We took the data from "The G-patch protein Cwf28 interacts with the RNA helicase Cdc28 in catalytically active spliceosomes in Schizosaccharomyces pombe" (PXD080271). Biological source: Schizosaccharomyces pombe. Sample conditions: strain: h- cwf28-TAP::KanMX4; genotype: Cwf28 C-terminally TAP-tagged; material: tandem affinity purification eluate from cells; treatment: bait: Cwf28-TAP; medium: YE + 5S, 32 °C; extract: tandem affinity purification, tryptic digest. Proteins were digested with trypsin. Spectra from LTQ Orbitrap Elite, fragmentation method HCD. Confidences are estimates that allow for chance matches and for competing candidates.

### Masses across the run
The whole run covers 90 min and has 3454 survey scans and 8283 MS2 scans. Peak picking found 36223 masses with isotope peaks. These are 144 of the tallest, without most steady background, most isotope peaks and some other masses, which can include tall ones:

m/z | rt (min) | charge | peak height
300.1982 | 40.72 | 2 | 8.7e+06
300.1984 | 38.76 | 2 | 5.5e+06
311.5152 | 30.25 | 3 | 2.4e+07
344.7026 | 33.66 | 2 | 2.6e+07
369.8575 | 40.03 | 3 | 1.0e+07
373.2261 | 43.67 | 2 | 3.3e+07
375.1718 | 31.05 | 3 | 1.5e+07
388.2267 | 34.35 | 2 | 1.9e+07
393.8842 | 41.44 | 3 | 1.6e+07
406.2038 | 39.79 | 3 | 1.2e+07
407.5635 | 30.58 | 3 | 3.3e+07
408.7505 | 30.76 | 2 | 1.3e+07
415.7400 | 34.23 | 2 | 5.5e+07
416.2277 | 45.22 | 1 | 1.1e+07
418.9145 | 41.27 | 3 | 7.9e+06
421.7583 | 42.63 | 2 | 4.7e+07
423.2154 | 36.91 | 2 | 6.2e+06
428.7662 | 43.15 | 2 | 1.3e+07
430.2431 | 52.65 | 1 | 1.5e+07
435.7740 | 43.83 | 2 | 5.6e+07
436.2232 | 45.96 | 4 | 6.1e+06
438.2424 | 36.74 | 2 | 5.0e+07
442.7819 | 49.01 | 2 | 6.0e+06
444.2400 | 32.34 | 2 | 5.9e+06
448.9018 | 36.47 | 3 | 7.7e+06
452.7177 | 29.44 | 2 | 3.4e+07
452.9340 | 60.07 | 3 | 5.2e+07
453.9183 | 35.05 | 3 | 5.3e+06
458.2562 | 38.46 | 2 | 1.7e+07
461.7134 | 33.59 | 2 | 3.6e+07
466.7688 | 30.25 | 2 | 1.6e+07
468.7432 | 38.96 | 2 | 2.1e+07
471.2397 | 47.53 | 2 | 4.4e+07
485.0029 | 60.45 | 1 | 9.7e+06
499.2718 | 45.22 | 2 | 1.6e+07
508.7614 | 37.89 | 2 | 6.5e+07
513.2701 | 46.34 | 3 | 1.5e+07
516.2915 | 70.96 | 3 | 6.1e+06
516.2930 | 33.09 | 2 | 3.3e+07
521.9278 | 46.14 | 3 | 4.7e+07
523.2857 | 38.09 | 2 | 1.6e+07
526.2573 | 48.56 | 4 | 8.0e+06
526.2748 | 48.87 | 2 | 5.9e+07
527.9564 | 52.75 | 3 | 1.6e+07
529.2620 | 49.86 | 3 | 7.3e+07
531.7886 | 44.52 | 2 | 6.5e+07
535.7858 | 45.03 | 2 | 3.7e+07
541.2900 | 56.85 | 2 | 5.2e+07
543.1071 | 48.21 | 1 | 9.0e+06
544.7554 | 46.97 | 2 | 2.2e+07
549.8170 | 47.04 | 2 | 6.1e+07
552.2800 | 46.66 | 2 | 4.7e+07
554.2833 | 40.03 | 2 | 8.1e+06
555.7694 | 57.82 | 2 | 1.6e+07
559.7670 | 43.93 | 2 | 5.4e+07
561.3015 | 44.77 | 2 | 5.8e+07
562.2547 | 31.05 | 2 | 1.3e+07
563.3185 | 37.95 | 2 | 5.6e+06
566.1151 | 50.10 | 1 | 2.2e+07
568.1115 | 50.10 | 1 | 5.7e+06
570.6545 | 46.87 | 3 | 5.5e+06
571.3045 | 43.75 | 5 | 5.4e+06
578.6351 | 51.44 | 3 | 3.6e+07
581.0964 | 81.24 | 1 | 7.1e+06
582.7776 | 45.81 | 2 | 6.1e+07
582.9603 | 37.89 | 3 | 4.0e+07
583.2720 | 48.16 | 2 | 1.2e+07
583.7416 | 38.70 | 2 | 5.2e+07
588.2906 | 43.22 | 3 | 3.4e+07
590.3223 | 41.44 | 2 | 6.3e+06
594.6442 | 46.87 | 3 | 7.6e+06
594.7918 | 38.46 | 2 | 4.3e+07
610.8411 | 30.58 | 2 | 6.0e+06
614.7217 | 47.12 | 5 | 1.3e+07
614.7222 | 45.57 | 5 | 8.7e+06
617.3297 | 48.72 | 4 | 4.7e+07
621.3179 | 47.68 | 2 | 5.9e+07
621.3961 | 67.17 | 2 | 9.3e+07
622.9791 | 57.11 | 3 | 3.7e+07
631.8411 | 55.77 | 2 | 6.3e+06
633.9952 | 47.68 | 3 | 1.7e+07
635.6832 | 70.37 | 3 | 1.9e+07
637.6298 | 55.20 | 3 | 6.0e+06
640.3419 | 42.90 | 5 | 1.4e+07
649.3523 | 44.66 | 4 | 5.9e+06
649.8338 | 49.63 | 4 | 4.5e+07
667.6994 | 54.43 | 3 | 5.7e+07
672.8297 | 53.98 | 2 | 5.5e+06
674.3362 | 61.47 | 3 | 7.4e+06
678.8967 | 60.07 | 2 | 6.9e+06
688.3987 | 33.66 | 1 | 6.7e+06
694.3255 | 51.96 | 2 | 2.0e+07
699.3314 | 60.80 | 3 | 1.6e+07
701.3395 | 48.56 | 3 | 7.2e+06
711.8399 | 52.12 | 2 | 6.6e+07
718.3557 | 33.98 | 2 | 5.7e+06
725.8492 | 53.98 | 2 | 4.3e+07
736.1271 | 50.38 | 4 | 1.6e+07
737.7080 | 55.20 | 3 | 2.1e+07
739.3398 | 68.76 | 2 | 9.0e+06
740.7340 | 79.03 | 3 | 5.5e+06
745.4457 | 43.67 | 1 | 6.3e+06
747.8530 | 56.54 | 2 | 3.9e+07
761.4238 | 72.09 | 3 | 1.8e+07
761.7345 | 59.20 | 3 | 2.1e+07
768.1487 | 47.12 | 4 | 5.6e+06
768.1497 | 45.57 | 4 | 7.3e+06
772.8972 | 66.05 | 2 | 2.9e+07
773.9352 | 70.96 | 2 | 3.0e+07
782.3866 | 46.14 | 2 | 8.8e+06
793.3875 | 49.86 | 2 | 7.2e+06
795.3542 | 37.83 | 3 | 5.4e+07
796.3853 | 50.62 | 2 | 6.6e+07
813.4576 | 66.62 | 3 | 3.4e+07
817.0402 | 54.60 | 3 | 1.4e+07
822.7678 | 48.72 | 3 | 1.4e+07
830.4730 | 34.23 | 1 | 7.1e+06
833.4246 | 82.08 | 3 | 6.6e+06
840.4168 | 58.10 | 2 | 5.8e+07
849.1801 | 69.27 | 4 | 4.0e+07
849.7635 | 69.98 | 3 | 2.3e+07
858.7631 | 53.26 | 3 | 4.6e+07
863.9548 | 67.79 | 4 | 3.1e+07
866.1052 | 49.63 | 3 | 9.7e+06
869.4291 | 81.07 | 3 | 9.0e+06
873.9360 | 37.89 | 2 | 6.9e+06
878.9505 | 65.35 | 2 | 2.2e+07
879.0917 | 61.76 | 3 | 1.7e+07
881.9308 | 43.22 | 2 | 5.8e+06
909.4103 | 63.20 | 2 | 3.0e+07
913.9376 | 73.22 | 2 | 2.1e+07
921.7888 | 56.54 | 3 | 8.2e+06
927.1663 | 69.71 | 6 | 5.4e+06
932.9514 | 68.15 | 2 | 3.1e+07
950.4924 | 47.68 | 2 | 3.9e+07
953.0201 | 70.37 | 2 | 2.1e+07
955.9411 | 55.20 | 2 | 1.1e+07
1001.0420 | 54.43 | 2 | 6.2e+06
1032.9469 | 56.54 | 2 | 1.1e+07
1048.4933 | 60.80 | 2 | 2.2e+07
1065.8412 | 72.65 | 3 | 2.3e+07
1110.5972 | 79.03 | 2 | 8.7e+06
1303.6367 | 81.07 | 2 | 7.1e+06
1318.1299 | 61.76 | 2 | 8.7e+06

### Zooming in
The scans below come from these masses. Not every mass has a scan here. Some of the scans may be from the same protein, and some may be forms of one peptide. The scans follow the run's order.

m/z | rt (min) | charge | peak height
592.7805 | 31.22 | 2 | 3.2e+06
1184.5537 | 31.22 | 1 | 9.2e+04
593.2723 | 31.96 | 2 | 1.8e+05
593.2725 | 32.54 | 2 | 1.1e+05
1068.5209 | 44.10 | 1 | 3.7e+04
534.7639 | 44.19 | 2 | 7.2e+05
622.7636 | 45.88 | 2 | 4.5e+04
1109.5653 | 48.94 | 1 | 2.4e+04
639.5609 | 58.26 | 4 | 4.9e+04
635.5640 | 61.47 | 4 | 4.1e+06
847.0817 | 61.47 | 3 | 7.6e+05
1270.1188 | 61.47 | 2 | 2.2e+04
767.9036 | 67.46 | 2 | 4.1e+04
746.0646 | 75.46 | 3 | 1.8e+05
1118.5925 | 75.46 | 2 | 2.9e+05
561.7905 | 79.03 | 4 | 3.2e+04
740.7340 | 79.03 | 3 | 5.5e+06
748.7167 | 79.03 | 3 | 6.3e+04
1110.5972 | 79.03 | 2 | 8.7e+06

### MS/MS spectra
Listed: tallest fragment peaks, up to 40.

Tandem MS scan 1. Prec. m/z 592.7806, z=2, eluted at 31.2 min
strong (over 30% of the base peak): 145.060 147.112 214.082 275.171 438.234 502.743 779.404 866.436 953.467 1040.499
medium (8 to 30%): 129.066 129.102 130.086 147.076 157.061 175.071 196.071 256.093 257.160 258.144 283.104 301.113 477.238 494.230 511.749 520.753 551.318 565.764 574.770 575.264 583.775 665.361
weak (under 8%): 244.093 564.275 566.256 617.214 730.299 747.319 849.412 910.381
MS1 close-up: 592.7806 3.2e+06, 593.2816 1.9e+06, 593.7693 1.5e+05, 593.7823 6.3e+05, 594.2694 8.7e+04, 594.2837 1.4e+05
Leading candidate: GSSSSNNLYQK
How sure: 99%
Also possible: none found
Ion assignments: 129.102 (y1-H2O+); 130.086 (y1-NH3+); 145.060 (b2+); 147.076 (int(SS-CO)); 147.112 (y1+); 157.061 (int(SS-H2O)); 175.071 (int(SS)); 214.082 (b3-H2O+); 257.160 (y2-H2O+); 258.144 (y2-NH3+); 275.171 (y2+); 301.113 (b4-H2O+); 438.234 (y3+); 477.238 (y8++); 511.749 (y9-H2O++); 520.753 (y9++); 551.318 (y4+); 583.775 (precursor-H2O++); 617.214 (b7-NH3+); 665.361 (y5+); 730.299 (b8-NH3+); 747.319 (b8+); 779.404 (y6+); 849.412 (y7-NH3+); 866.436 (y7+); 910.381 (b9+); 953.467 (y8+); 1040.499 (y9+)

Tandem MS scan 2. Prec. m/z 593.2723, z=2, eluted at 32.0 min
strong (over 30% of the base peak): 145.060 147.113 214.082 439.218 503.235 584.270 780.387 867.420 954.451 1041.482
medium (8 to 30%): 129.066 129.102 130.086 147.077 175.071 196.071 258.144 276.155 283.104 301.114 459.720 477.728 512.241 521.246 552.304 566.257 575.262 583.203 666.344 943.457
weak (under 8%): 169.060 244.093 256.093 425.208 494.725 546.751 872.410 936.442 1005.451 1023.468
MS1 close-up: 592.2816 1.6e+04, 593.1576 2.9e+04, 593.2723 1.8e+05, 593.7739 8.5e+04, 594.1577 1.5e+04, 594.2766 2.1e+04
Compared with scan 1, the neutral mass is about 0.98 Da heavier. The peaks in common include that scan's b2+ and y1+. Shifted by that mass: scan 1's y2+ to 276.155, y3+ to 439.218, y4+ to 552.304, y5+ to 666.344, y6+ to 780.387.
Leading candidate: GSSSSNNLYQ[+0.9840]K
How sure: 99%
Also possible: none found
Ion assignments: 129.102 (y1-H2O+); 130.086 (y1-NH3+); 145.060 (b2+); 147.077 (int(SS-CO)); 147.113 (y1+); 175.071 (int(SS)); 214.082 (b3-H2O+); 258.144 (y2-H2O+); 276.155 (y2+); 301.114 (b4-H2O+); 425.208 (y7-H2O++); 439.218 (y3+); 477.728 (y8++); 512.241 (y9-H2O++); 521.246 (y9++); 552.304 (y4+); 584.270 (precursor-H2O++); 666.344 (y5+); 780.387 (y6+); 867.420 (y7+); 936.442 (y8-H2O+); 954.451 (y8+); 1023.468 (y9-H2O+); 1041.482 (y9+)

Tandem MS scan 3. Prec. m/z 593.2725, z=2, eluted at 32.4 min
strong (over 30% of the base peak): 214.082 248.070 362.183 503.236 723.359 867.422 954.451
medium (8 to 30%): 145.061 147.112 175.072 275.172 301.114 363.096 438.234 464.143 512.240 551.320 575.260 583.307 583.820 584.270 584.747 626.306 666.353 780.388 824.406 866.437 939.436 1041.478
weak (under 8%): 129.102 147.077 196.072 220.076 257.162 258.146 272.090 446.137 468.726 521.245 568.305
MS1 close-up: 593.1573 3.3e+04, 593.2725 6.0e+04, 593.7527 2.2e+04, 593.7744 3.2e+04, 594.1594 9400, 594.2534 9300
Same precursor as scan 2 and at about the same time. A modification may sit on another residue here, which would move the fragments between the two sites. Shared peaks include that scan's b2+, y1+, y5+, y6+, y7+, y8+, y9+ and y9++.
Leading candidate: GSSSSNN[+0.9840]LYQK
How sure: 90%
Also possible: GSSSSN[+0.9840]NLYQK, probability 10%
Ion assignments for the first candidate: 129.102 (y1-H2O+); 145.061 (b2+); 147.077 (int(SS-CO)); 147.112 (y1+); 175.072 (int(SS)); 214.082 (b3-H2O+); 257.162 (y2-H2O+); 258.146 (y2-NH3+); 275.172 (y2+); 301.114 (b4-H2O+); 438.234 (y3+); 468.726 (y8-H2O++); 512.240 (y9-H2O++); 521.245 (y9++); 551.320 (y4+); 584.270 (precursor-H2O++); 666.353 (y5+); 780.388 (y6+); 867.422 (y7+); 954.451 (y8+); 1041.478 (y9+)

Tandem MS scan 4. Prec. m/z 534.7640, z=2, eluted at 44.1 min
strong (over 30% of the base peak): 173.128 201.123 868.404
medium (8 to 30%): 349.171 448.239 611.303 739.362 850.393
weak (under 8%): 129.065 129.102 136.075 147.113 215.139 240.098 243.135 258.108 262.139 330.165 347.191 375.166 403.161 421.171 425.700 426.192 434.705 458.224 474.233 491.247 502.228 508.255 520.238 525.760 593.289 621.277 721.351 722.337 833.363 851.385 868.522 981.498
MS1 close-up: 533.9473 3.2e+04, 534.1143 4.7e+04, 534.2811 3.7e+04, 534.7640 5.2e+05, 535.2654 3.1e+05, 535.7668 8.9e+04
Leading candidate: SLEQYVSDK
How sure: 99%
Also possible: none found
Ion assignments: 129.102 (y1-H2O+); 136.075 (imm Y); 147.113 (y1+); 173.128 (a2+); 201.123 (b2+); 215.139 (int(LE-CO)); 240.098 (int(EQ-H2O)); 243.135 (int(LE)); 258.108 (int(EQ)); 262.139 (y2+); 330.165 (b3+); 349.171 (y3+); 403.161 (int(EQY-H2O)); 421.171 (int(EQY)); 425.700 (y7-H2O++); 426.192 (y7-NH3++); 434.705 (y7++); 448.239 (y4+); 458.224 (b4+); 491.247 (y8++); 520.238 (int(EQYV)); 525.760 (precursor-H2O++); 593.289 (y5-H2O+); 611.303 (y5+); 721.351 (y6-H2O+); 722.337 (y6-NH3+); 739.362 (y6+); 850.393 (y7-H2O+); 868.404 (y7+)

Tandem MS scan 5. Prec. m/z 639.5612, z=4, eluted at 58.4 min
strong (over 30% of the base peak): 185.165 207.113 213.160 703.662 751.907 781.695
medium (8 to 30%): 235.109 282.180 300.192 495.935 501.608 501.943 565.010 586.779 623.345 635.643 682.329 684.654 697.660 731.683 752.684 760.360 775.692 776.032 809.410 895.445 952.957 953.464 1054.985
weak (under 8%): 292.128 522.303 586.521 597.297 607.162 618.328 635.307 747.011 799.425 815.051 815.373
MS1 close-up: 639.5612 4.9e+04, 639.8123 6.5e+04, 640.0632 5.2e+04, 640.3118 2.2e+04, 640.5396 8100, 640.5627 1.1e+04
Leading candidate: LVSFGM[+15.9949]DGDDPAVKEFAHTLYAR
How sure: 99%
Also possible: none found
Ion assignments: 185.165 (a2+); 207.113 (int(SF-CO)); 213.160 (b2+); 235.109 (int(SF)); 282.180 (b3-H2O+); 292.128 (int(SFG)); 300.192 (b3+); 501.608 (y13+++); 501.943 (y13+++ isotope); 522.303 (y4+); 586.521 (y21++++); 597.297 (y16+++); 618.328 (y10++); 623.345 (y5+); 635.307 (precursor-NH3++++); 635.643 (y17+++); 684.654 (y18+++); 703.662 (y19+++); 751.907 (y13++); 752.684 (y20+++); 781.695 (y21+++); 895.445 (y16++); 952.957 (y17++); 953.464 (y17++ isotope); 1054.985 (y19++)

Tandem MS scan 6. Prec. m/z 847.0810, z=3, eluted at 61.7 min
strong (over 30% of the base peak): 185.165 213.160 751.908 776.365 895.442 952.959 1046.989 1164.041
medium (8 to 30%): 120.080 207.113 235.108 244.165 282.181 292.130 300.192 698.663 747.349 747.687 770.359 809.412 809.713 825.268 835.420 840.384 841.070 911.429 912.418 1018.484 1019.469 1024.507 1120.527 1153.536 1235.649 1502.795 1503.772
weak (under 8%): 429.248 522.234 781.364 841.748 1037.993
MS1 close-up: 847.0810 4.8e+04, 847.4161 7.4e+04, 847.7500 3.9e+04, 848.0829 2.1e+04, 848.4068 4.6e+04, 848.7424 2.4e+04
Against scan 5, this peptide measures about 15.99 Da lighter. Recurring here: scan 5's b2+, b3+, y13++, y16++ and y17++. Shifted by that mass, divided by the ion's charge: scan 5's y19++ to 1046.989, y20+++ to 747.349, y21+++ to 776.365.
Leading candidate: LVSFGMDGDDPAVKEFAHTLYAR
How sure: 90%
Also possible: none found
Ion assignments: 120.080 (imm F); 185.165 (a2+); 207.113 (int(SF-CO)); 213.160 (b2+); 235.108 (int(SF)); 282.181 (b3-H2O+); 292.130 (int(SFG)); 300.192 (b3+); 429.248 (b4-H2O+); 747.349 (y20+++); 747.687 (y20+++ isotope); 751.908 (y13++); 776.365 (y21+++); 781.364 (b15++); 841.070 (precursor-H2O+++); 895.442 (y16++); 952.959 (y17++); 1018.484 (y18++); 1037.993 (y19-H2O++); 1046.989 (y19++); 1120.527 (y20++); 1164.041 (y21++); 1235.649 (y10+); 1502.795 (y13+)

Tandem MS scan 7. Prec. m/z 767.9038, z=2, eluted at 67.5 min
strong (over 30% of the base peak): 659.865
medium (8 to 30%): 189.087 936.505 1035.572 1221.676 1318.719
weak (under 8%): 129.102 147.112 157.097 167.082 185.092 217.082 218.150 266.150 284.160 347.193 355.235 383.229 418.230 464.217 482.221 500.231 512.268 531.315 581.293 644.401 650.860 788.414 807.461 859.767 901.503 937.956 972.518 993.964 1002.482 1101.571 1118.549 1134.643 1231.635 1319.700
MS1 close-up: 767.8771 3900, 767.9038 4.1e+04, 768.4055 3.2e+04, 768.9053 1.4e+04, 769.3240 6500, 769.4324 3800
Leading candidate: SEPSVVEYLIAEAK
How sure: 99%
Also possible: none found
Ion assignments: 129.102 (y1-H2O+); 147.112 (y1+); 157.097 (int(PS-CO)); 167.082 (int(PS-H2O)); 185.092 (int(PS)); 189.087 (a2+); 217.082 (b2+); 218.150 (y2+); 266.150 (int(PSV-H2O)); 284.160 (int(PSV)); 347.193 (y3+); 383.229 (int(PSVV)); 418.230 (y4+); 482.221 (b5-H2O+); 500.231 (b5+); 531.315 (y5+); 581.293 (b6-H2O+); 644.401 (y6+); 650.860 (y12-H2O++); 659.865 (y12++); 807.461 (y7+); 936.505 (y8+); 1035.572 (y9+); 1134.643 (y10+); 1221.676 (y11+); 1318.719 (y12+)

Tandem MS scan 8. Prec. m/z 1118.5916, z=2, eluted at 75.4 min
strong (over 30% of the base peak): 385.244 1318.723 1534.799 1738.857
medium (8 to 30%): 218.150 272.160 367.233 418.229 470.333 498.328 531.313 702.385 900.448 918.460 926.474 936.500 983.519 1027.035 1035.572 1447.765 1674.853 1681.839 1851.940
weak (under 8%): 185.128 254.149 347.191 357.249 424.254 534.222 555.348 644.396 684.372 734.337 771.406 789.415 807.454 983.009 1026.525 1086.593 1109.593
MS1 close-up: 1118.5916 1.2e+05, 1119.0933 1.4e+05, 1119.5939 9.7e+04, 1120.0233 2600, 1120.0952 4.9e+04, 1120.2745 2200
Against scan 7, the neutral mass is about 701.38 Da heavier. Shared peaks include scan 7's y3+, y4+, y5+, y6+, y7+, y8+, y9+ and y12+. Moved by the same mass: scan 7's b2+ to 918.460 (b9+ here).
Leading candidate: AISLLGM[+15.9949]SEPSVVEYLIAEAK
How sure: 99%
Also possible: none found
Ion assignments: 185.128 (b2+); 218.150 (y2+); 254.149 (b3-H2O+); 272.160 (b3+); 347.191 (y3+); 357.249 (a4+); 367.233 (b4-H2O+); 385.244 (b4+); 418.229 (y4+); 470.333 (a5+); 498.328 (b5+); 531.313 (y5+); 555.348 (b6+); 644.396 (y6+); 684.372 (b7-H2O+); 702.385 (b7+); 771.406 (b8-H2O+); 789.415 (b8+); 807.454 (y7+); 900.448 (b9-H2O+); 918.460 (b9+); 926.474 (y17++); 936.500 (y8+); 983.009 (y18++); 983.519 (y18++ isotope); 1026.525 (y19++); 1027.035 (y19++ isotope); 1035.572 (y9+); 1086.593 (precursor-CH4SO++); 1109.593 (precursor-H2O++); 1318.723 (y12+); 1447.765 (y13+); 1534.799 (y14+); 1674.853 (y16-CH4SO+); 1681.839 (y15+); 1738.857 (y16+); 1851.940 (y17+)

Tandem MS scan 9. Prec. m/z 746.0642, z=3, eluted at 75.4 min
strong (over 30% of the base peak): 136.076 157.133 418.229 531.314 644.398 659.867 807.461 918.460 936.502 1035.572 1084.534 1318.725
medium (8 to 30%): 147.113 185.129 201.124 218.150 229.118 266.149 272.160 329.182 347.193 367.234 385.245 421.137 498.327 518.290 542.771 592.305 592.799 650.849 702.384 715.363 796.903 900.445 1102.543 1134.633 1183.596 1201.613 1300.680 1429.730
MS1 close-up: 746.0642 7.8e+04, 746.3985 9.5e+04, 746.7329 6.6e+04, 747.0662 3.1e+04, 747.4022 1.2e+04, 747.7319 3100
Same neutral mass as scan 8, at another charge and at about the same time. Shared peaks include scan 8's y3+, y4+, y5+, y6+, y7+, y8+, y9+ and y12+.
Leading candidate: AISLLGM[+15.9949]SEPSVVEYLIAEAK
How sure: 99%
Also possible: none found
Ion assignments: 136.076 (imm Y); 147.113 (y1+); 157.133 (a2+); 185.129 (b2+); 201.124 (y2-NH3+); 218.150 (y2+); 229.118 (int(VE)); 272.160 (b3+); 329.182 (y3-H2O+); 347.193 (y3+); 367.234 (b4-H2O+); 385.245 (b4+); 418.229 (y4+); 421.137 (int(GM[+15.9949]SE)); 498.327 (b5+); 518.290 (y9++); 531.314 (y5+); 644.398 (y6+); 659.867 (y12++); 702.384 (b7+); 807.461 (y7+); 900.445 (b9-H2O+); 918.460 (b9+); 936.502 (y8+); 1035.572 (y9+); 1084.534 (b11-H2O+); 1102.543 (b11+); 1134.633 (y10+); 1183.596 (b12-H2O+); 1201.613 (b12+); 1300.680 (b13+); 1318.725 (y12+); 1429.730 (b14+)

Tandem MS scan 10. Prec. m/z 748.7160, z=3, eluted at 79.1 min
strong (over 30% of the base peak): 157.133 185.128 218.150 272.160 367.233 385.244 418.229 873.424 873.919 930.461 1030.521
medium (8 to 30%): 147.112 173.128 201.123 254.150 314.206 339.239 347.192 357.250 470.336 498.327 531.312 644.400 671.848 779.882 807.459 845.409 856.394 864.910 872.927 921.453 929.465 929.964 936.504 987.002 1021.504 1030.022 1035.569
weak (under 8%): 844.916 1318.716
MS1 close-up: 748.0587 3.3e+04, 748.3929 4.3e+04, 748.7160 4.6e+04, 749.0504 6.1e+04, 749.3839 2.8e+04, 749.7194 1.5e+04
Against scan 9, the neutral mass is about 7.96 Da heavier. Recurring here: that scan's y3+, y4+, y5+, y6+, y7+, y8+, y9+ and y12+.
Leading candidate: AISLLGMSEPSVVEYLIAEAK with an aluminium ion in place of three protons (+23.958 Da) (unlocalised)
How sure: 90%
Also possible: none found
Ion assignments: 147.112 (y1+); 157.133 (a2+); 185.128 (b2+); 201.123 (y2-NH3+); 218.150 (y2+); 254.150 (b3-H2O+); 272.160 (b3+); 314.206 (int(ISL)); 347.192 (y3+); 357.250 (a4+); 367.233 (b4-H2O+); 385.244 (b4+); 418.229 (y4+); 470.336 (a5+); 498.327 (b5+); 531.312 (y5+); 644.400 (y6+); 779.882 (y14++); 807.459 (y7+); 845.409 (y15++); 864.910 (y16-H2O++); 873.919 (y16++); 921.453 (y17-H2O++); 930.461 (y17++); 936.504 (y8+); 987.002 (y18++); 1021.504 (y19-H2O++); 1030.521 (y19++); 1035.569 (y9+); 1318.716 (y12+)

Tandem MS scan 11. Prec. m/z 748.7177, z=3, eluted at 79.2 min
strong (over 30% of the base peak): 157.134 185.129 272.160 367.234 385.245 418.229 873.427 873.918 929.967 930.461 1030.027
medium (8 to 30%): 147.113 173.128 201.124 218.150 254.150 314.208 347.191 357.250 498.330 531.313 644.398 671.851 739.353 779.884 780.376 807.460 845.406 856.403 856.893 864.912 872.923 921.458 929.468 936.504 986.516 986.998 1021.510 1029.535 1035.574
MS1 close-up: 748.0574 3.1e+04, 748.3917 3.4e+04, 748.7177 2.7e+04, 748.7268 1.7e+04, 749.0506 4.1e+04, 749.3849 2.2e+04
Same precursor as scan 10 and at about the same time. The peaks in common include scan 10's y7+, y8+, y9+, y14++, y15++, y16++, y17++ and y18++.
Leading candidate: AISLLGMSEPSVVEYLIAEAK + an aluminium ion in place of three protons (+23.958 Da) (site open)
How sure: 90%
Also possible: none found
Ion assignments: 147.113 (y1+); 157.134 (a2+); 185.129 (b2+); 201.124 (y2-NH3+); 218.150 (y2+); 254.150 (b3-H2O+); 272.160 (b3+); 314.208 (int(ISL)); 347.191 (y3+); 357.250 (a4+); 367.234 (b4-H2O+); 385.245 (b4+); 418.229 (y4+); 498.330 (b5+); 531.313 (y5+); 644.398 (y6+); 779.884 (y14++); 807.460 (y7+); 845.406 (y15++); 864.912 (y16-H2O++); 873.918 (y16++); 921.458 (y17-H2O++); 930.461 (y17++); 936.504 (y8+); 986.998 (y18++); 1021.510 (y19-H2O++); 1035.574 (y9+)

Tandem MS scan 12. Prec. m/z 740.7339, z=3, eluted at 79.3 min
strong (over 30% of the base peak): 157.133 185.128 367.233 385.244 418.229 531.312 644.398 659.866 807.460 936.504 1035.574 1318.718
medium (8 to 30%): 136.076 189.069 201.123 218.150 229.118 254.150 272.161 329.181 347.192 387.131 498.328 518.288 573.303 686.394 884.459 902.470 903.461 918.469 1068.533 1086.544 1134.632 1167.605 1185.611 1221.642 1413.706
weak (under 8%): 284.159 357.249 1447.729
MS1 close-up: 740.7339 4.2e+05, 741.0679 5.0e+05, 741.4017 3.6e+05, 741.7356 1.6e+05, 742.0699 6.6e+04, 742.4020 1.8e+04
Relative to scan 8, the neutral mass is about 15.99 Da lighter. Shared peaks include scan 8's y3+, y4+, y5+, y6+, y7+, y8+, y9+ and y12+. Shifted by that mass, divided by the ion's charge: scan 8's b7+ to 686.394, b9+ to 902.470, y17++ to 918.469.
Leading candidate: AISLLGMSEPSVVEYLIAEAK
How sure: 99%
Also possible: none found
Ion assignments: 136.076 (imm Y); 157.133 (a2+); 185.128 (b2+); 189.069 (int(GM)); 201.123 (y2-NH3+); 218.150 (y2+); 229.118 (int(VE)); 254.150 (b3-H2O+); 272.161 (b3+); 284.159 (int(PSV)); 329.181 (y3-H2O+); 347.192 (y3+); 357.249 (a4+); 367.233 (b4-H2O+); 385.244 (b4+); 418.229 (y4+); 498.328 (b5+); 518.288 (y9++); 531.312 (y5+); 644.398 (y6+); 659.866 (y12++); 686.394 (b7+); 807.460 (y7+); 884.459 (b9-H2O+); 902.470 (b9+); 918.469 (y17++); 936.504 (y8+); 1035.574 (y9+); 1068.533 (b11-H2O+); 1086.544 (b11+); 1134.632 (y10+); 1167.605 (b12-H2O+); 1185.611 (b12+); 1318.718 (y12+)

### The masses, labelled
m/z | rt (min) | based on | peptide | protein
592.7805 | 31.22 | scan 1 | GSSSSNNLYQK | cdc28
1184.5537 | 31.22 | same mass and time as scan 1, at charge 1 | GSSSSNNLYQK | cdc28
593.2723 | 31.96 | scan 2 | GSSSSNNLYQ[+0.9840]K | cdc28
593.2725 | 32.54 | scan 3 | GSSSSNN[+0.9840]LYQK (site uncertain) | cdc28
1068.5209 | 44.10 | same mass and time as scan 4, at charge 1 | SLEQYVSDK | cdc28
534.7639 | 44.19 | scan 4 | SLEQYVSDK | cdc28
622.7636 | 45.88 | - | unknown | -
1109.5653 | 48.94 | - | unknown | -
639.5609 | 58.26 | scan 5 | LVSFGM[+15.9949]DGDDPAVKEFAHTLYAR | cdc28
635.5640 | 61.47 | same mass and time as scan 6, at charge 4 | LVSFGMDGDDPAVKEFAHTLYAR | cdc28
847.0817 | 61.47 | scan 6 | LVSFGMDGDDPAVKEFAHTLYAR | cdc28
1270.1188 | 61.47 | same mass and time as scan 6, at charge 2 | LVSFGMDGDDPAVKEFAHTLYAR | cdc28
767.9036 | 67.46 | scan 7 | SEPSVVEYLIAEAK | cdc28
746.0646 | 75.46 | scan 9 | AISLLGM[+15.9949]SEPSVVEYLIAEAK | cdc28
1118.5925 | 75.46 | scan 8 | AISLLGM[+15.9949]SEPSVVEYLIAEAK | cdc28
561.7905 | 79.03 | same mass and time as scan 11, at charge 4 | AISLLGMSEPSVVEYLIAEAK with an aluminium ion in place of three protons (+23.958 Da) (unlocalised) | cdc28
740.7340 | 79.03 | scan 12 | AISLLGMSEPSVVEYLIAEAK | cdc28
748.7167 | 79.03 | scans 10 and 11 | AISLLGMSEPSVVEYLIAEAK, carrying an aluminium ion in place of three protons (+23.958 Da) at an undetermined site | cdc28
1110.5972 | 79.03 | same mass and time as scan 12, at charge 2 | AISLLGMSEPSVVEYLIAEAK | cdc28

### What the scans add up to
- Scans 1, 2, 3, 4, 5, 6, 7, 8, 9, 10, 11 and 12: 5 peptides of Pre-mRNA-splicing factor ATP-dependent RNA helicase-like protein cdc28 (cdc28, Q10752). These scans cover residues 2-65 of its 1055 residues.